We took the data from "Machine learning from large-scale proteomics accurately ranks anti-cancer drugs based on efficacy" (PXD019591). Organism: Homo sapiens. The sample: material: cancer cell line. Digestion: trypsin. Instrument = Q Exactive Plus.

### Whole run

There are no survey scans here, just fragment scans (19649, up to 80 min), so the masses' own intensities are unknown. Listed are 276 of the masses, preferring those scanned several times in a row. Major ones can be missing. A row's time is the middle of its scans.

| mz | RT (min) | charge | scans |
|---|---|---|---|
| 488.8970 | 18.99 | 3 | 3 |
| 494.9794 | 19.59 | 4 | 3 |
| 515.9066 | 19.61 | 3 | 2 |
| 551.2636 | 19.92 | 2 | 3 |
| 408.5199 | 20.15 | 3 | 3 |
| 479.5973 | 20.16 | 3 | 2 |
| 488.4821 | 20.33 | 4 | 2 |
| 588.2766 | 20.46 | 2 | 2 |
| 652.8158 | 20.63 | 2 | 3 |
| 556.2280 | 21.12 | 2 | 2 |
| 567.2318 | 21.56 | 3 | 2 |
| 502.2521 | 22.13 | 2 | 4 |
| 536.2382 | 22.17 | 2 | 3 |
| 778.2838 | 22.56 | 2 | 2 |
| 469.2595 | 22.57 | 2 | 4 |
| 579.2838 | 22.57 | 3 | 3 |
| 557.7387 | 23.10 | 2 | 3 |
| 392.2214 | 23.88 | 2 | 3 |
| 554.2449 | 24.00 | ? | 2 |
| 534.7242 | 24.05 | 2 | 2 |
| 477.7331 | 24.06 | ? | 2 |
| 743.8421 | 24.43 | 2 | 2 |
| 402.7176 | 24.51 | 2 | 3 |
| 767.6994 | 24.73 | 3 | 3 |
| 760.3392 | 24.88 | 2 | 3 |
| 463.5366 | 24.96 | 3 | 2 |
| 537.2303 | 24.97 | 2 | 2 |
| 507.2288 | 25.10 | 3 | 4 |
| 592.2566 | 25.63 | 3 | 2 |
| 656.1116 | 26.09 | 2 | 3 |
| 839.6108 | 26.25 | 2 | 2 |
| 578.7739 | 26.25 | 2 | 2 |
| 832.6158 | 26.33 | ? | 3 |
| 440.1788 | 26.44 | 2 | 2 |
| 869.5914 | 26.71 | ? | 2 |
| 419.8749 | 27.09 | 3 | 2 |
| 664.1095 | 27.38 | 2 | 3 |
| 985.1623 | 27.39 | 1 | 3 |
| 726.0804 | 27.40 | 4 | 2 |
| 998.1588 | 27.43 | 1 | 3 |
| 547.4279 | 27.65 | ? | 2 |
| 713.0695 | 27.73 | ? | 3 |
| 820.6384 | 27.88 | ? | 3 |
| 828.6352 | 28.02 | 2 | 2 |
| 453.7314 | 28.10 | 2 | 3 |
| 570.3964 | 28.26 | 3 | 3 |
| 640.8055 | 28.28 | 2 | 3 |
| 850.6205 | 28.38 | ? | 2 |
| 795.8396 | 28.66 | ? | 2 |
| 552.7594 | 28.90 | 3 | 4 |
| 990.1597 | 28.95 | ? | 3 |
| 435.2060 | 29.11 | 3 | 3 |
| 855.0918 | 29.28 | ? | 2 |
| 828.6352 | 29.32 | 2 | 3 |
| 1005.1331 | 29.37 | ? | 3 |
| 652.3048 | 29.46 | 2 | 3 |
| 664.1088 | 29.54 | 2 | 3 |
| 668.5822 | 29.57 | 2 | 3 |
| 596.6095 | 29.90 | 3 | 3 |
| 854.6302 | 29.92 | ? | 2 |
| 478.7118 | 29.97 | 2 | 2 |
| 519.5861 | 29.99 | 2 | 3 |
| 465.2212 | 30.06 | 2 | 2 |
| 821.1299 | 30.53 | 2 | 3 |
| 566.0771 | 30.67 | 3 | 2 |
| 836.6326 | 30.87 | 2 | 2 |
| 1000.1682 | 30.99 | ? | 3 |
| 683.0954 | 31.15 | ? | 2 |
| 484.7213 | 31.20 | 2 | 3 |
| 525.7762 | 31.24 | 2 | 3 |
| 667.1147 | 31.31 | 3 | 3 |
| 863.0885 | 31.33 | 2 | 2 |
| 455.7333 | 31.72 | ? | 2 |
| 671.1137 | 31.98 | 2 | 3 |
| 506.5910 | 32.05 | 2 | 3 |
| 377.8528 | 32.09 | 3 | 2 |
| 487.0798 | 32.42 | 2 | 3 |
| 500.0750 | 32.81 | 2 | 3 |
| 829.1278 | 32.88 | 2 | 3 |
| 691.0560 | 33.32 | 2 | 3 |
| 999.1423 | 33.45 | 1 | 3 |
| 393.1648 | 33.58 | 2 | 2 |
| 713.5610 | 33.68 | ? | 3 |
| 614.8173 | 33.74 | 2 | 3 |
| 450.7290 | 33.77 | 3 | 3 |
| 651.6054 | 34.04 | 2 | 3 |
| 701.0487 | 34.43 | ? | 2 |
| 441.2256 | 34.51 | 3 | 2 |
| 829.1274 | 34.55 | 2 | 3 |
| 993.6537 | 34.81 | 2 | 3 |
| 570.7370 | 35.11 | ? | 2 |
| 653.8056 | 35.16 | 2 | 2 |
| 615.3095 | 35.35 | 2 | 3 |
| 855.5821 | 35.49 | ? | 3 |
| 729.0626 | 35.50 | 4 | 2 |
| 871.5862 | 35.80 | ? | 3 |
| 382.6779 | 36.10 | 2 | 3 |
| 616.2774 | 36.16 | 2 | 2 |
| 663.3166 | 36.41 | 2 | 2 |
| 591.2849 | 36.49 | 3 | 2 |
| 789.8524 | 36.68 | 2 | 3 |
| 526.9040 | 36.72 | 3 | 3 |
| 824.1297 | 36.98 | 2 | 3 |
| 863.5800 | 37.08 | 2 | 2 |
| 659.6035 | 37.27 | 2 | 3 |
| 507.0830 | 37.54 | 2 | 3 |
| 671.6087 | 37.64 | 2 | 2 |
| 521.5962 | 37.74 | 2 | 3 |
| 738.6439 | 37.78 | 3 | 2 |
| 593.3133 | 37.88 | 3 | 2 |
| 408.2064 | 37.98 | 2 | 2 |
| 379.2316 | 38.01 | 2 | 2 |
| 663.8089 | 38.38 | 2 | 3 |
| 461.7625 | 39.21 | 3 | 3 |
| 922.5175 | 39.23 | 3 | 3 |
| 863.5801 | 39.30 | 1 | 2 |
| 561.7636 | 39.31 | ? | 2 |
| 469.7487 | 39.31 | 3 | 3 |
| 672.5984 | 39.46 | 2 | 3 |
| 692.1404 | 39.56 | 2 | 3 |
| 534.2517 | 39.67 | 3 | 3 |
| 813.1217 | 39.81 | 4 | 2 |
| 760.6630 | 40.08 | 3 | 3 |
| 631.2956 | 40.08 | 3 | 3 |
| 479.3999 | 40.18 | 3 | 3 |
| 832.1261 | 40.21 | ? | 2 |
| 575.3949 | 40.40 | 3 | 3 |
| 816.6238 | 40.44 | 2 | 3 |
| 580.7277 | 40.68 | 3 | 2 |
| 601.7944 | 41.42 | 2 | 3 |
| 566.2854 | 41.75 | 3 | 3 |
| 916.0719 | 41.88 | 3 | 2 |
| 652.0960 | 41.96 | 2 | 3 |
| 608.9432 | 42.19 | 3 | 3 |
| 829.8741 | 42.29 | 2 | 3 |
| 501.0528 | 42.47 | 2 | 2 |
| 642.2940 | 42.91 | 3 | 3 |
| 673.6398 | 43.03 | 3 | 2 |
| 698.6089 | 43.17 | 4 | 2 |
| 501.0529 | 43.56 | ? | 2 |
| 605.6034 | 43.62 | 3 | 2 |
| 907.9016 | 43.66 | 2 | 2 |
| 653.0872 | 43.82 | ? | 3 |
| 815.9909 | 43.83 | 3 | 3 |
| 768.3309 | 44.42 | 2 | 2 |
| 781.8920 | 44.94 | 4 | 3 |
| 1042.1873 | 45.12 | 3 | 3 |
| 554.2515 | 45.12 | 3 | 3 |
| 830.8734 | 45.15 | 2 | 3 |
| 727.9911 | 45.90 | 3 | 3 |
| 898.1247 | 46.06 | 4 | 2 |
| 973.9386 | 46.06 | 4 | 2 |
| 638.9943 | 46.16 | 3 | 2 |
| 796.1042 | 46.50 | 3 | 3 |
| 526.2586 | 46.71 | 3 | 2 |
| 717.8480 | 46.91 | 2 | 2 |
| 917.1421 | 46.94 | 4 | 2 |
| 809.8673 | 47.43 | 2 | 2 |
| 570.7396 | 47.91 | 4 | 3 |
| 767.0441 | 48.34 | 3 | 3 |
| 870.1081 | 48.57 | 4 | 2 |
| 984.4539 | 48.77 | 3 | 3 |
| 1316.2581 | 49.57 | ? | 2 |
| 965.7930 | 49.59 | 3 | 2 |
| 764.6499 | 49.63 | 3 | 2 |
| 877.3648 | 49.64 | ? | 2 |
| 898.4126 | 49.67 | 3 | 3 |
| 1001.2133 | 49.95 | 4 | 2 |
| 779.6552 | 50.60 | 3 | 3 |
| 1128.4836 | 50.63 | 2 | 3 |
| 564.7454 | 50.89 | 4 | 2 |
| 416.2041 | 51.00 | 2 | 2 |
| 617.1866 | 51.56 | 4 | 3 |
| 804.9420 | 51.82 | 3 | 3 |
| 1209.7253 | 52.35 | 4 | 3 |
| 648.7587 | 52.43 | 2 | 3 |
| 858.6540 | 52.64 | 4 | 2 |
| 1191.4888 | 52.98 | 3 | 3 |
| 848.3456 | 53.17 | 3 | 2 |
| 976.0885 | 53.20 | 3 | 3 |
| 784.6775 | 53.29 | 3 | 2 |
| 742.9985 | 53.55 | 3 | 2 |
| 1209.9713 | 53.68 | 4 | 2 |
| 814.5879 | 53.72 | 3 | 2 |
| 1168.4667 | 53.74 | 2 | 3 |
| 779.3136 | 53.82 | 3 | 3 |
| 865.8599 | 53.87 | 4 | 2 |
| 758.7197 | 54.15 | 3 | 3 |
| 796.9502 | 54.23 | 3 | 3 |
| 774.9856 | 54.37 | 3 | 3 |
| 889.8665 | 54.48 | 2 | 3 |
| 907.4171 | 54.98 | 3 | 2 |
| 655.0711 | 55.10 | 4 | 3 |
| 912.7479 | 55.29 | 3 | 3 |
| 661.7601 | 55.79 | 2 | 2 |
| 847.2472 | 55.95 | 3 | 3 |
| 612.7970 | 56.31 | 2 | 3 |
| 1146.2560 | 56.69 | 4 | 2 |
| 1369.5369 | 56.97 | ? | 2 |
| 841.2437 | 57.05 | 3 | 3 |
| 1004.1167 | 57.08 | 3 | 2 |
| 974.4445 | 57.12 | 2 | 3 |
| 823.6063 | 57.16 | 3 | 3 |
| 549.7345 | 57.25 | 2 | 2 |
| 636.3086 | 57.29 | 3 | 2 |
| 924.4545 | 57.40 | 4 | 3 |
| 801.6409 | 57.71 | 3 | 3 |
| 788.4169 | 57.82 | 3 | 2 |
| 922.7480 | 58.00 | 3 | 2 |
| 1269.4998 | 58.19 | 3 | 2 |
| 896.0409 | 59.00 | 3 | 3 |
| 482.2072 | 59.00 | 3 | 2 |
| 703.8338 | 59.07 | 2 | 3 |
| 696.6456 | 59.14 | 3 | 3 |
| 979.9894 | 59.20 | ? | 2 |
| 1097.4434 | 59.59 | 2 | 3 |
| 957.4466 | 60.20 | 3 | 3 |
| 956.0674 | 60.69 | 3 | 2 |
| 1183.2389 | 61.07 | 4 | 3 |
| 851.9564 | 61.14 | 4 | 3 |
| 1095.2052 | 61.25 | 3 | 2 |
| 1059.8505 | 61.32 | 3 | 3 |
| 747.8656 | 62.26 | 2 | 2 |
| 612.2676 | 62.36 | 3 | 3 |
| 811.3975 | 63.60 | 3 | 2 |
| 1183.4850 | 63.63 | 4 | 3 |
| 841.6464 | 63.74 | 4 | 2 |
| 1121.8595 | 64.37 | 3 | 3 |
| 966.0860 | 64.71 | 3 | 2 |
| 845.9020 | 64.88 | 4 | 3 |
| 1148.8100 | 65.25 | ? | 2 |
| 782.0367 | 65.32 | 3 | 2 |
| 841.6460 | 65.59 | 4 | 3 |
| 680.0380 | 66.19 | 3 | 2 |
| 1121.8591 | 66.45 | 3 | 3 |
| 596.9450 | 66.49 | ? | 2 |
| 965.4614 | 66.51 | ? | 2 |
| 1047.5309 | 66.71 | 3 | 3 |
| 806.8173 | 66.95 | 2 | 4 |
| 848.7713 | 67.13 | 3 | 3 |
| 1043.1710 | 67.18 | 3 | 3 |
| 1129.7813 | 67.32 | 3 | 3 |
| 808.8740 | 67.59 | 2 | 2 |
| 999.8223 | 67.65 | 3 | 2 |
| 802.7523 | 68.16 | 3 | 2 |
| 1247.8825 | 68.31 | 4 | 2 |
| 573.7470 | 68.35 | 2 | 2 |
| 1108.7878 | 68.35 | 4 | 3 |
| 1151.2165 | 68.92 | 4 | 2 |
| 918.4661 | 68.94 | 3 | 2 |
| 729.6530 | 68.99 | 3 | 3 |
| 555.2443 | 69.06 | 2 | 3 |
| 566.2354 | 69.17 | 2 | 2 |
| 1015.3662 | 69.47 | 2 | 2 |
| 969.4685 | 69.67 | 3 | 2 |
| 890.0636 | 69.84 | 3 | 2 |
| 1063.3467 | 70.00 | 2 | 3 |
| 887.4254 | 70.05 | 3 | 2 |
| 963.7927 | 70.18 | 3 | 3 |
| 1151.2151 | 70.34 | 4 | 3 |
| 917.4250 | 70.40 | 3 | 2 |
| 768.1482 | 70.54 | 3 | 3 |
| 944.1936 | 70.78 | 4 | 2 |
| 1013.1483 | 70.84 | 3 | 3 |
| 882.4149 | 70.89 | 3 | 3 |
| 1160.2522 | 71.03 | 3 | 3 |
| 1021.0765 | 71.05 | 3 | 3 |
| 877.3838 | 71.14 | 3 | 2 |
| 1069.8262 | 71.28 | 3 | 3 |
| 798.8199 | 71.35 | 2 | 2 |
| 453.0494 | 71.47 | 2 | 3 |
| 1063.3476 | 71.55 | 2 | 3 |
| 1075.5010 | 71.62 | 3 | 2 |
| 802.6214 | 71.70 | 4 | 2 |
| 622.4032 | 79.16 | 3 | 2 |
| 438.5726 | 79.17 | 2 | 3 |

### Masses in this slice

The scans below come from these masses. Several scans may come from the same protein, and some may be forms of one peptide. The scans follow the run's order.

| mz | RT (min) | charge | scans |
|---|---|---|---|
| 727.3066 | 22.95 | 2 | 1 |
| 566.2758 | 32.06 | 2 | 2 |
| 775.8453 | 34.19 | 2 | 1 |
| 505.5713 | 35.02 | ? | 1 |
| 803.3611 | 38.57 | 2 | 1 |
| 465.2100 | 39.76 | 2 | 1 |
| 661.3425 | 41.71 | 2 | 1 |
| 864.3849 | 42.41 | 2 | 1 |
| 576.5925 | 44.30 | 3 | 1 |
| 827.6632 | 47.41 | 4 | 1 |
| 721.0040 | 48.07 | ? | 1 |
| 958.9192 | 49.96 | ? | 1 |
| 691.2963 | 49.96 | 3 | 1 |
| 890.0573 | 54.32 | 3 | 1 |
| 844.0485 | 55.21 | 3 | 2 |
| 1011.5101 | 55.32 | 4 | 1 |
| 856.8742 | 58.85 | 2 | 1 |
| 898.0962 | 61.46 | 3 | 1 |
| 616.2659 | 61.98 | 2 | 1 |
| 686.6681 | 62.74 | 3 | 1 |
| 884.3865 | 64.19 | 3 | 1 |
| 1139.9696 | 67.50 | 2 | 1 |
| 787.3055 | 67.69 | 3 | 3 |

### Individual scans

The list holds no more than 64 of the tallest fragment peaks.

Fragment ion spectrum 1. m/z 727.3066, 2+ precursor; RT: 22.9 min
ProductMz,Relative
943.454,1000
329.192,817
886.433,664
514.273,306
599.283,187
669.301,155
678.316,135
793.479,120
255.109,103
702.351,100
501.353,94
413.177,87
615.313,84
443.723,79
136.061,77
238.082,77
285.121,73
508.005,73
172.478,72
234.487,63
Annotation: b4-H3PO4 = 285.121; y3 = 329.192; b5-H3PO4 = 413.177; y9(2+) = 443.723; y5 = 514.273; y13-H3PO4(2+) = 599.283; y6 = 615.313; precursor-H3PO4(2+) = 678.316; y7 = 702.351; y9 = 886.433; y10 = 943.454
Peptide matches:
1) TGS(ph)GQGPSSTGQPGR [90%]
2) T(ph)GSGQGPSSTGQPGR [10%]
Positional isomers that this scan does not fully resolve.

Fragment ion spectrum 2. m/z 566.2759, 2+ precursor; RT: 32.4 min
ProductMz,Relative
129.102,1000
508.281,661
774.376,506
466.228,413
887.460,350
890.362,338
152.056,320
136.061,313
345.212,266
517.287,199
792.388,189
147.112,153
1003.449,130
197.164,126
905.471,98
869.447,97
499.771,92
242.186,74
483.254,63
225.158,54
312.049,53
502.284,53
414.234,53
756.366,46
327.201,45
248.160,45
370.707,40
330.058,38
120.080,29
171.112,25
Annotation: immonium F = 120.080; y1-H2O = 129.102; y1 = 147.112; b2-NH3 = 225.158; b2 = 242.186; y2 = 248.160; y3-H2O = 327.201; y3 = 345.212; y4-H3PO4 = 414.234; precursor-H3PO4(2+) = 517.287; y8-H3PO4 = 792.388; b9-H3PO4 = 887.460; y8 = 890.362; y9-H3PO4 = 905.471; y9 = 1003.449
Peptide matches:
1) KLGFSSS(ph)PTK [85%]
2) KLGFSS(ph)SPTK [5%]
3) KLGFS(ph)SSPTK [5%]
Positional isomers that this scan does not fully resolve.

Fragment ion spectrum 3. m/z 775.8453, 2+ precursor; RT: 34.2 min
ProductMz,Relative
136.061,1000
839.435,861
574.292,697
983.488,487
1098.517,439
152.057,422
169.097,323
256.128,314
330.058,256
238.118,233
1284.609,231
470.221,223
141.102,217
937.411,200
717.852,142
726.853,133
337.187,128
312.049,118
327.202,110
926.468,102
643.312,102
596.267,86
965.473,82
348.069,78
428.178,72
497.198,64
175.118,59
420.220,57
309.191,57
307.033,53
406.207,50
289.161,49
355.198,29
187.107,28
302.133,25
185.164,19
Annotation: a2 = 141.102; b2 = 169.097; y1 = 175.118; SV internal = 187.107; b3-H2O = 238.118; b3 = 256.128; y2 = 289.161; SVD internal = 302.133; a4 = 327.202; b4-H2O = 337.187; b4 = 355.198; y8-H3PO4(2+) = 420.220; b5 = 470.221; y5 = 574.292; b7-H2O = 596.267; y6-H3PO4 = 643.312; precursor-H3PO4(2+) = 726.853; y8-H3PO4 = 839.435; y9-H3PO4 = 926.468; y8 = 937.411; y10-H3PO4 = 983.488; y11-H3PO4 = 1098.517; y13-H3PO4 = 1284.609
Peptide matches:
1) PASVDGSPVS(ph)PSTNR [99%]

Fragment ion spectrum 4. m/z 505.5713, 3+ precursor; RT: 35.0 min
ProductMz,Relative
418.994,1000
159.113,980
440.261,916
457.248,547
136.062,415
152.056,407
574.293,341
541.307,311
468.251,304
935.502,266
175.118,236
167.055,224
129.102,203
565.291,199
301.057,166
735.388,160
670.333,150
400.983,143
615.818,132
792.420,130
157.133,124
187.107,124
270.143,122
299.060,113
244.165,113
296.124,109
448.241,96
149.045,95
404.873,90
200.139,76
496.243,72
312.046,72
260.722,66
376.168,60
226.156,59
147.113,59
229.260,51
Annotation: a2 = 159.113; y1 = 175.118; b2 = 187.107; b3-H3PO4 = 270.143; y4 = 440.261; y9(2+) = 468.251; y5 = 541.307; y11-H2O(2+) = 565.291; y11(2+) = 574.293; y12-H3PO4(2+) = 615.818; y7 = 735.388; y9 = 935.502
Peptide matches:
1) SVT(ph)PDSLGHTPPAR [98%]

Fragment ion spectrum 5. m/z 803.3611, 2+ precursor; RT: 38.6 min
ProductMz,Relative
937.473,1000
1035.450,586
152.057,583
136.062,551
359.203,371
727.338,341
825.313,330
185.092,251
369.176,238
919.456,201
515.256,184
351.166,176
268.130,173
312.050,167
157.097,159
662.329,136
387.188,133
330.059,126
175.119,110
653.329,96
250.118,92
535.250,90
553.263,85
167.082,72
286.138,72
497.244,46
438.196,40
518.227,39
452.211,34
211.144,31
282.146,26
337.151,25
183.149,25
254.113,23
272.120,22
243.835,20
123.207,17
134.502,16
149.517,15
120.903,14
Annotation: a2 = 157.097; b2-H2O = 167.082; y1 = 175.119; PL-CO internal = 183.149; b2 = 185.092; PL internal = 211.144; PST-H2O internal = 268.130; b3 = 282.146; PST internal = 286.138; b4-H2O = 351.166; y3 = 359.203; b4 = 369.176; PSTT internal = 387.188; b5-H2O = 452.211; y5-H3PO4 = 515.256; y9(2+) = 518.227; b6-H2O = 553.263; y13-H3PO4(2+) = 662.329; y7-H3PO4 = 727.338; y7 = 825.313; y9-H3PO4 = 937.473; y9 = 1035.450
Peptide matches:
1) PSPSTTPLPDSS(ph)PSR [90%]
2) PSPSTTPLPDS(ph)SPSR [10%]
Positional isomers that this scan does not fully resolve.

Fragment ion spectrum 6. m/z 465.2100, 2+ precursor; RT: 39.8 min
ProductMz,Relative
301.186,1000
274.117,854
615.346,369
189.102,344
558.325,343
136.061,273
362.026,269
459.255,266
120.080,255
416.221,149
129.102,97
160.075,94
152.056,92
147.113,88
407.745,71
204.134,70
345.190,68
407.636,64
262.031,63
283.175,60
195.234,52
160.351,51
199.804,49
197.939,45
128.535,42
Annotation: immonium F = 120.080; y1-H2O = 129.102; y1 = 147.113; y2 = 204.134; b3-H3PO4 = 274.117; y3-H2O = 283.175; y3 = 301.186; precursor-H3PO4(2+) = 416.221; y5 = 459.255; y6 = 558.325; y7 = 615.346
Peptide matches:
1) S(ph)FGVSAPGK [99%]

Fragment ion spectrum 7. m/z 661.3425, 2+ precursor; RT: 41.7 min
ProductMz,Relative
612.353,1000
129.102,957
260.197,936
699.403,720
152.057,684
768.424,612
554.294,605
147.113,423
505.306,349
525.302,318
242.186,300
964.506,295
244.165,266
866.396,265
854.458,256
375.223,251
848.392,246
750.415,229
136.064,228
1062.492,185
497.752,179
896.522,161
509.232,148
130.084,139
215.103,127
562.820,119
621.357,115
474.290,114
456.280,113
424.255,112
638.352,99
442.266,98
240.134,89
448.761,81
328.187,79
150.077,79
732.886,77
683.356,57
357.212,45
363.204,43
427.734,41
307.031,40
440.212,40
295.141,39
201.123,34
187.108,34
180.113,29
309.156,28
Annotation: y1-H2O = 129.102; y1-NH3 = 130.084; y1 = 147.113; a2 = 187.108; b2 = 215.103; y2-H2O = 242.186; y2 = 260.197; b3 = 328.187; y3-H2O = 357.212; y3 = 375.223; PQVD internal = 440.212; y8-H3PO4(2+) = 448.761; b4 = 456.280; y4 = 474.290; y8(2+) = 497.752; y9-H3PO4(2+) = 505.306; b5-H3PO4 = 525.302; y9(2+) = 554.294; y10-H3PO4(2+) = 562.820; precursor-H3PO4(2+) = 612.353; y6 = 699.403; b7-H3PO4 = 750.415; y7-H3PO4 = 768.424; b7 = 848.392; y7 = 866.396; y8-H3PO4 = 896.522; b9-H3PO4 = 964.506; b9 = 1062.492
Peptide matches:
1) VDLKS(ph)PQVDIK [99%]

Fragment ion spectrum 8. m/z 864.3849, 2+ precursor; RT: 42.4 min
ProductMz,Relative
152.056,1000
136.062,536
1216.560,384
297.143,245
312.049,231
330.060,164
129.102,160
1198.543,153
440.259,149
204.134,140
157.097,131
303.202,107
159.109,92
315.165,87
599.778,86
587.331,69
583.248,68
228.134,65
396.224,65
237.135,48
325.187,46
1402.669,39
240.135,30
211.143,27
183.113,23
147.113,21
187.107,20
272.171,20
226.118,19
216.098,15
Annotation: a2 = 129.102; y1 = 147.113; b2 = 157.097; y2-NH3 = 187.107; y2 = 204.134; b3 = 228.134; y3 = 303.202; b4 = 315.165; b5-H2O = 396.224; y4 = 440.259; y5 = 587.331; y12-H3PO4 = 1216.560; y14-H3PO4 = 1402.669
Peptide matches:
1) GVASVES(ph)SSGEAFHVGK [40%]
2) GVASVESSS(ph)GEAFHVGK [30%]
3) GVASVESS(ph)SGEAFHVGK [25%]
Positional isomers that this scan does not fully resolve.

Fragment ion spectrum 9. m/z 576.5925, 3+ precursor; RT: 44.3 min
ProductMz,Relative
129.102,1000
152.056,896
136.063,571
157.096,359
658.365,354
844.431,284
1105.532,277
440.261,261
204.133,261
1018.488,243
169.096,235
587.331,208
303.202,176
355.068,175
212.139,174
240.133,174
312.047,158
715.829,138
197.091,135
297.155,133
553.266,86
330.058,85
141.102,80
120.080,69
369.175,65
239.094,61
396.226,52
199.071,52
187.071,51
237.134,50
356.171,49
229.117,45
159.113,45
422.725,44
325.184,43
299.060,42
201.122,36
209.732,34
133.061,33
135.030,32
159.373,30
Annotation: immonium F = 120.080; a2 = 129.102; b2 = 157.096; GE internal = 187.071; VE-CO internal = 201.122; y2 = 204.133; VE internal = 229.117; HV internal = 237.134; b4-H3PO4 = 297.155; y3 = 303.202; AFH internal = 356.171; b5-H3PO4 = 396.226; y8(2+) = 422.725; y4 = 440.261; y11(2+) = 553.266; y5 = 587.331; y6 = 658.365; y8 = 844.431; y10 = 1018.488; y11 = 1105.532
Peptide matches:
1) GVAS(ph)VESSSGEAFHVGK [99%]

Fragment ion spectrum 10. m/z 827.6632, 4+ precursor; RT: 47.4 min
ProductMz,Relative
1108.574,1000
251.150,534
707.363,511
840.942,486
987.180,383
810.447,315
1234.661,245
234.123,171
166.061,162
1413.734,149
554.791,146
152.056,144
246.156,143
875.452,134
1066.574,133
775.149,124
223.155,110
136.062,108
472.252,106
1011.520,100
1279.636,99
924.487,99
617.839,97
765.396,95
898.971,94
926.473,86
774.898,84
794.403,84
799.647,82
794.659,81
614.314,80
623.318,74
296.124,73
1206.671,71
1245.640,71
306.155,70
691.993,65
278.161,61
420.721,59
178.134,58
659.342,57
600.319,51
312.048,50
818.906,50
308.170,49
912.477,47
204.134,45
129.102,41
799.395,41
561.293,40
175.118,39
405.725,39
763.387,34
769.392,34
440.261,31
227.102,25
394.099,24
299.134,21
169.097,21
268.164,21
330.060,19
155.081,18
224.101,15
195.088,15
Annotation: nothing assigned
Peptide matches: no confident match

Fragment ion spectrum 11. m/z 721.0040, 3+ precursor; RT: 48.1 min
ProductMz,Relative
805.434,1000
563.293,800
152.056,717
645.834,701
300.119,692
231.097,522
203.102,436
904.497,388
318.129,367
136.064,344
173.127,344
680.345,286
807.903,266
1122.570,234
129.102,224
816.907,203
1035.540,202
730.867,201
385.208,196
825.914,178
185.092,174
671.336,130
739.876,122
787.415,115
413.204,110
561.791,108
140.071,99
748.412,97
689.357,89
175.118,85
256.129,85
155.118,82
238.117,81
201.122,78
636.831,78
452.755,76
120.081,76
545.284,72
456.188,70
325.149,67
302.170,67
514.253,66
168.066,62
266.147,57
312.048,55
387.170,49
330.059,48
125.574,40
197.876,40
Annotation: immonium F = 120.081; SI-CO internal = 173.127; y1 = 175.118; SI internal = 201.122; a2 = 203.102; b2 = 231.097; PAS-H2O internal = 238.117; PAS internal = 256.129; b3-H2O = 300.119; SIT internal = 302.170; b3 = 318.129; PASM internal = 387.170; b4-H2O = 413.204; y9(2+) = 452.755; b5-H2O = 514.253; y5-H2O = 545.284; y11(2+) = 561.791; y5 = 563.293; y13-H2O(2+) = 636.831; y13(2+) = 645.834; y14-H3PO4(2+) = 680.345; y15-H3PO4(2+) = 730.867; y7 = 748.412; y8-H2O = 787.415; y8 = 805.434; y17-H3PO4(2+) = 816.907; y9 = 904.497; y10 = 1035.540; y11 = 1122.570
Peptide matches:
1) TESITATS(ph)PASMVGGKPGSFR [95%]

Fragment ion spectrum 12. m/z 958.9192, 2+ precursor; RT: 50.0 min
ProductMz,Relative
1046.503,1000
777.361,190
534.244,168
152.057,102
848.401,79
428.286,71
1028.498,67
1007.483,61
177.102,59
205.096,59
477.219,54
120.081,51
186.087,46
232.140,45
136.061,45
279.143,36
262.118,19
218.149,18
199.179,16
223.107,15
Annotation: immonium F = 120.081; a2 = 177.102; GQ internal = 186.087; b2 = 205.096; y2 = 232.140; b3 = 262.118; y6 = 534.244; y9 = 777.361; y10 = 848.401; y12-H2O = 1028.498; y12 = 1046.503
Peptide matches:
1) GFGQSNS(ph)LPTAGSVGGGMGR [50%]
2) GFGQS(ph)NSLPTAGSVGGGMGR [40%]
Positional isomers that this scan does not fully resolve.

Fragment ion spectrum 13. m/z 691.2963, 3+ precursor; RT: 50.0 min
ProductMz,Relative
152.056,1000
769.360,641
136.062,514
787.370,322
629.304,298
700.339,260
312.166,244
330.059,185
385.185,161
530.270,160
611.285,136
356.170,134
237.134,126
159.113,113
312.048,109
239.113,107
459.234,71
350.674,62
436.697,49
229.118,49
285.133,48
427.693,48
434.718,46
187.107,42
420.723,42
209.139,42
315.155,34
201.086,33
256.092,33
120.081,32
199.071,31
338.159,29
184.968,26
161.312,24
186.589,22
Annotation: immonium F = 120.081; SV-CO internal = 159.113; SV internal = 187.107; EA internal = 201.086; HV-CO internal = 209.139; VE internal = 229.118; HV internal = 237.134; b2 = 239.113; FH internal = 285.133; y3 = 312.166; b6(2+) = 315.155; b7(2+) = 350.674; AFH internal = 356.170; b8-H2O(2+) = 385.185; b9-H2O(2+) = 434.718; y9-H3PO4(2+) = 436.697; y4 = 459.234; y5 = 530.270; b6-H2O = 611.285; b6 = 629.304; b7 = 700.339; b8-H2O = 769.360; b8 = 787.370
Peptide matches:
1) HTFSGVASVESSS(ph)GEAFHVG [45%]
2) HTFSGVASVESS(ph)SGEAFHVG [25%]
3) HTFSGVASVES(ph)SSGEAFHVG [10%]
4) HTFSGVAS(ph)VESSSGEAFHVG [5%]
Positional isomers that this scan does not fully resolve.

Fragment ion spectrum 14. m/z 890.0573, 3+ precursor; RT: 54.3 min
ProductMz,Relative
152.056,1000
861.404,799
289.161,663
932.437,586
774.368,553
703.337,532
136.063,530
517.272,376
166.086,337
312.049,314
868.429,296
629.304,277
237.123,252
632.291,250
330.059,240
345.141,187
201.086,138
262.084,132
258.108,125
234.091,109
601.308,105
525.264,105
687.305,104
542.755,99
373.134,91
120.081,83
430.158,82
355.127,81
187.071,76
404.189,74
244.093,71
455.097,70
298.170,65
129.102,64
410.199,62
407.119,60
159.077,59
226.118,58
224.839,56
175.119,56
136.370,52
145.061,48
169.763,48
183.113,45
Annotation: GT internal = 159.077; y1 = 175.119; AD internal = 187.071; EA internal = 201.086; a2 = 234.091; AGD internal = 244.093; AAD internal = 258.108; b2 = 262.084; y2 = 289.161; SAAD internal = 345.141; AGDE internal = 373.134; y3 = 404.189; y4 = 517.272; PALAGD internal = 525.264; y5 = 632.291; b7 = 687.305; y6 = 703.337; y7 = 774.368; y8 = 861.404; y9 = 932.437
Peptide matches:
1) C(cam)TPGTGLGTS(ph)PALAGDEAASAADLDNR [75%]
2) C(cam)TPGTGLGT(ph)SPALAGDEAASAADLDNR [10%]
Positional isomers that this scan does not fully resolve.

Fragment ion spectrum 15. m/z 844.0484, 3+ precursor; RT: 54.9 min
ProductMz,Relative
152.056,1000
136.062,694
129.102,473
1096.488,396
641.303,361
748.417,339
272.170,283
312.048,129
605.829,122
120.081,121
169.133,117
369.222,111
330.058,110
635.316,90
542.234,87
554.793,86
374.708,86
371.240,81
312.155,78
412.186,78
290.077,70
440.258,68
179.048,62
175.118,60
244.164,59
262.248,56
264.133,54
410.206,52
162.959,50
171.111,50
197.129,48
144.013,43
Annotation: immonium F = 120.081; a2 = 171.111; y1 = 175.118; y2 = 272.170; y3 = 369.222; y7(2+) = 374.708; y4 = 440.258
Peptide matches:
1) TPPDTTFPEPTC(cam)LSAS(ph)PPNAPPR [30%]
2) TPPDTTFPEPTC(cam)LS(ph)ASPPNAPPR [15%]
3) T(ph)PPDTTFPEPTC(cam)LSASPPNAPPR [10%]
Positional isomers that this scan does not fully resolve.

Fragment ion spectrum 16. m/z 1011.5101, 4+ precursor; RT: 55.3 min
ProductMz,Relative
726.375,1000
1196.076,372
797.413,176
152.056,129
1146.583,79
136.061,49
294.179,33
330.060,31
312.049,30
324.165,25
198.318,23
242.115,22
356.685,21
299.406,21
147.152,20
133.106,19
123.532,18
Annotation: b7 = 726.375; y21(2+) = 1146.583
Peptide matches:
1) LVPDSDVEELLQ(deam)ILDAMDIC(cam)ARDLSSGTMVDVPALIK [35%]
2) LVPDSDVEELLQILDAMDIC(cam)ARDLSSGTMVDVPALIK at M+1 [10%]
The extra dalton could be deamidation or an isotope peak.

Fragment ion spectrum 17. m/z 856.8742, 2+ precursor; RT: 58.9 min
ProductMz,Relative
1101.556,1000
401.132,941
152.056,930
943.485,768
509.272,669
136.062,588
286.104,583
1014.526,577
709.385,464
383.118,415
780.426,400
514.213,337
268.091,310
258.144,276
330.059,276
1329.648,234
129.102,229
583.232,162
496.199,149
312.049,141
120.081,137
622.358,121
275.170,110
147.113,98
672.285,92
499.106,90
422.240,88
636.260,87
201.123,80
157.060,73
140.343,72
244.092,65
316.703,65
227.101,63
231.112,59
Annotation: immonium F = 120.081; y1-H2O = 129.102; y1 = 147.113; b2-H3PO4 = 157.060; LS internal = 201.123; y2-NH3 = 258.144; y2 = 275.170; b3-H3PO4 = 286.104; b4-H3PO4 = 401.132; y3 = 422.240; b4 = 499.106; y4 = 509.272; b5-H3PO4 = 514.213; y5 = 622.358; b7-H3PO4 = 672.285; y6 = 709.385; y7 = 780.426; y8 = 943.485; y9 = 1014.526; y10 = 1101.556
Peptide matches:
1) SS(ph)EDLSAYASISFQK [60%]
2) S(ph)SEDLSAYASISFQK [40%]
Positional isomers that this scan does not fully resolve.

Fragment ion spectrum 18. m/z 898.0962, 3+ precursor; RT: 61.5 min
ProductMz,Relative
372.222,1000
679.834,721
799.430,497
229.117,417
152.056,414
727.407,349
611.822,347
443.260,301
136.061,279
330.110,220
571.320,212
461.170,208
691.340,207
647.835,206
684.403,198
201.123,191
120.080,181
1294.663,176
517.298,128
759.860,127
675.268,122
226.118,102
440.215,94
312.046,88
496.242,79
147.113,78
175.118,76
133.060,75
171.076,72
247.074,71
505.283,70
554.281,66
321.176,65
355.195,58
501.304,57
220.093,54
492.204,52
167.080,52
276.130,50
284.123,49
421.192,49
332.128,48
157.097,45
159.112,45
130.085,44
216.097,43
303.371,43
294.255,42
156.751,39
Annotation: y1-NH3 = 130.085; y1 = 147.113; a2 = 201.123; APG internal = 226.118; b2 = 229.117; PSM(ox) internal = 332.128; y4-NH3 = 355.195; y4 = 372.222; PNLD internal = 440.215; y5 = 443.260; PSM(ox)E internal = 461.170; y6 = 571.320; y13-CH4SO(2+) = 647.835; b6-H2O = 675.268; y13(2+) = 679.834; y7 = 684.403; y8 = 799.430; y13-CH4SO = 1294.663
Peptide matches:
1) VEVTS(ph)PNLDVSLPSM(ox)EVDIQAPGAK [65%]
2) VEVTSPNLDVS(ph)LPSM(ox)EVDIQAPGAK [10%]
3) VEVT(ph)SPNLDVSLPSM(ox)EVDIQAPGAK [10%]
Positional isomers that this scan does not fully resolve.

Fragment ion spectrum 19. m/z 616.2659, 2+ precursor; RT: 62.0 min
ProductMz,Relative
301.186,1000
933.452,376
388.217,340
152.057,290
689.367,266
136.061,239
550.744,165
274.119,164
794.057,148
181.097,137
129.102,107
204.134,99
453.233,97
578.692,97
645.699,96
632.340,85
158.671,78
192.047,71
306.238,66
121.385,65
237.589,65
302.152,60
Annotation: y1-H2O = 129.102; y2 = 204.134; y3 = 301.186; GML internal = 302.152; y4 = 388.217; y9-H3PO4(2+) = 453.233; y10(2+) = 550.744; y6 = 632.340; y7 = 689.367
Peptide matches:
1) MPS(ph)FGMLSPGK [99%]

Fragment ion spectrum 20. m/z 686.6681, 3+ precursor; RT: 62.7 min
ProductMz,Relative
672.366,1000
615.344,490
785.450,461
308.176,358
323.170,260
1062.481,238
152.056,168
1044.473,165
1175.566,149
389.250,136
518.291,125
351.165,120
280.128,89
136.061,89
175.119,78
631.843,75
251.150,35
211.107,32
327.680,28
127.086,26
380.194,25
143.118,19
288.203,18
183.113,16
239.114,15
Annotation: y1 = 175.119; a2 = 183.113; b2 = 211.107; HT internal = 239.114; LH internal = 251.150; b3-H2O = 280.128; y2 = 288.203; y5(2+) = 308.176; y6-H2O(2+) = 327.680; b4-H2O = 351.165; ELH internal = 380.194; y3 = 389.250; y4 = 518.291; y5 = 615.344; y12-H3PO4(2+) = 631.843; y6 = 672.366; y7 = 785.450; b11-H3PO4 = 1062.481; b12-H3PO4 = 1175.566
Peptide matches:
1) (pyro)-QVSASELHTS(ph)GILGPETLR [45%]
2) (pyro)-QVSASELHT(ph)SGILGPETLR [40%]
3) (pyro)-QVS(ph)ASELHTSGILGPETLR [5%]
Positional isomers that this scan does not fully resolve.

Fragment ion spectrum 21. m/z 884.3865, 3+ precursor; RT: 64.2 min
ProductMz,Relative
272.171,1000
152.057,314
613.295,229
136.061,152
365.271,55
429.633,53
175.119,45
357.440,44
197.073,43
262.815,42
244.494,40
Annotation: y1 = 175.119; y2 = 272.171; y5 = 613.295
Peptide matches:
1) ESENSGDSGYPSEKRGELDDPEPR at M+1 [55%]

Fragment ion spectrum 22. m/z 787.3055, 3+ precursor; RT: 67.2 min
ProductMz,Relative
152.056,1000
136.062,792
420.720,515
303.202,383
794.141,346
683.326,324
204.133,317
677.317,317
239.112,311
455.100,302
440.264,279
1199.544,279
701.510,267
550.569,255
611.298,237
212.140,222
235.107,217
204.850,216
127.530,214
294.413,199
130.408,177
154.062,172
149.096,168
Annotation: y2 = 204.133; b2 = 239.112; y3 = 303.202; y4 = 440.264; b6-H3PO4 = 611.298
Peptide matches:
1) HTFS(ph)GVAS(ph)VES(ph)SSGEAFHVGK [10%]
2) HTFS(ph)GVASVES(ph)SS(ph)GEAFHVGK [10%]
3) HTFS(ph)GVAS(ph)VESSS(ph)GEAFHVGK [10%]
4) HTFS(ph)GVASVES(ph)S(ph)SGEAFHVGK [10%]
Positional isomers that this scan does not fully resolve.

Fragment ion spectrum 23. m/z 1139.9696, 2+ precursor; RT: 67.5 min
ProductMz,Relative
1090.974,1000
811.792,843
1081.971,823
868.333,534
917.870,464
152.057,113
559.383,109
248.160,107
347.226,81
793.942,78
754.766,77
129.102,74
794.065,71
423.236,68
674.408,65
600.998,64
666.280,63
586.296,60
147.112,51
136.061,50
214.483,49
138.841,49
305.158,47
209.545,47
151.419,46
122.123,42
Annotation: y1-H2O = 129.102; y1 = 147.112; y2 = 248.160; y3 = 347.226; y5 = 559.383; y6 = 674.408; precursor-H3PO4(2+) = 1090.974
Peptide matches:
1) S(ph)GEDEQQEQT(ph)IAEDLVVTK [90%]

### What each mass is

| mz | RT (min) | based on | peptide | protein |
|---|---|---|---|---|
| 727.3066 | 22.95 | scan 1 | TGS(ph)GQGPSSTGQPGR (site uncertain) | AHNAK2 |
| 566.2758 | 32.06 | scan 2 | KLGFSSS(ph)PTK (site uncertain) | AHNAK2 |
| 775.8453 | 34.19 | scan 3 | PASVDGSPVS(ph)PSTNR | IRS1 |
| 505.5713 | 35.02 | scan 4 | SVT(ph)PDSLGHTPPAR | IRS1 |
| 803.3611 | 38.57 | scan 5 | PSPSTTPLPDSS(ph)PSR (site uncertain) | NHSL1 |
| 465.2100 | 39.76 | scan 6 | S(ph)FGVSAPGK | AHNAK2 |
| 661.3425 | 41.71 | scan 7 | VDLKS(ph)PQVDIK | AHNAK2 |
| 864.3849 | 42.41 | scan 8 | GVASVES(ph)SSGEAFHVGK (site uncertain) | AHSG of Bos taurus, a contaminant |
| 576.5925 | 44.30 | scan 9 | GVAS(ph)VESSSGEAFHVGK | AHSG of Bos taurus, a contaminant |
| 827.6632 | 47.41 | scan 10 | unknown | - |
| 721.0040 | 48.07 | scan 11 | TESITATS(ph)PASMVGGKPGSFR | IRS1 |
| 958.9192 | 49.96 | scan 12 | GFGQSNS(ph)LPTAGSVGGGMGR (site uncertain) | SAMD4A |
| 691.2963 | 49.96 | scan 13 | HTFSGVASVESSS(ph)GEAFHVG (site uncertain) | AHSG of Bos taurus, a contaminant |
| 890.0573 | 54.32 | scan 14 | C(cam)TPGTGLGTS(ph)PALAGDEAASAADLDNR (site uncertain) | IRS1 |
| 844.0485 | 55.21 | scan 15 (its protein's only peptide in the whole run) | TPPDTTFPEPTC(cam)LSAS(ph)PPNAPPR (only a guess) | ARHGAP10, if the peptide is right (rests on one peptide) |
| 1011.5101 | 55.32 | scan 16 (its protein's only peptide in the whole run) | LVPDSDVEELLQ(deam)ILDAMDIC(cam)ARDLSSGTMVDVPALIK (only a guess) | DAPK1, if the peptide is right (rests on one peptide) |
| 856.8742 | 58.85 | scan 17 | SS(ph)EDLSAYASISFQK (site uncertain) | IRS1 |
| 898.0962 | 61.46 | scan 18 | VEVTS(ph)PNLDVSLPSM(ox)EVDIQAPGAK (site uncertain) | AHNAK2 |
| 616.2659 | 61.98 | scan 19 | MPS(ph)FGMLSPGK | AHNAK2 |
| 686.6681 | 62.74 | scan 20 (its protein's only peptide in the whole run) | (pyro)-QVSASELHTS(ph)GILGPETLR (site uncertain) | EPPK1 (rests on one peptide) |
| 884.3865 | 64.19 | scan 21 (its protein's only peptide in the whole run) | ESENSGDSGYPSEKRGELDDPEPR at M+1 (uncertain) | EEF2K, if the peptide is right (rests on one peptide) |
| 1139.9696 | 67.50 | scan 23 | S(ph)GEDEQQEQT(ph)IAEDLVVTK | PA2G4 |
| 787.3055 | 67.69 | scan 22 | HTFS(ph)GVAS(ph)VES(ph)SSGEAFHVGK (only a guess) | AHSG of Bos taurus, a contaminant, if the peptide is right |

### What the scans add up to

- Scans 1, 2, 6, 7, 18 and 19: 6 peptides of Protein AHNAK2 (AHNAK2, Q8IVF2). These scans cover residues 330-344, 842-850, 3404-3414, 4415-4439, 4470-4480 and 5701-5710 of its 5795 residues.
- Scans 3, 4, 11, 14 and 17: 5 peptides of Insulin receptor substrate 1 (IRS1, P35568). These scans cover residues 305-325, 339-353, 444-457, 494-520 and 1222-1236 of its 1242 residues.
- Scans 8, 9 and 13: 2 peptides of Alpha-2-HS-glycoprotein (AHSG, P12763, Bos taurus), a common contaminant. These scans cover residues 313-333 of its 359 residues. Scan 22 may belong here too.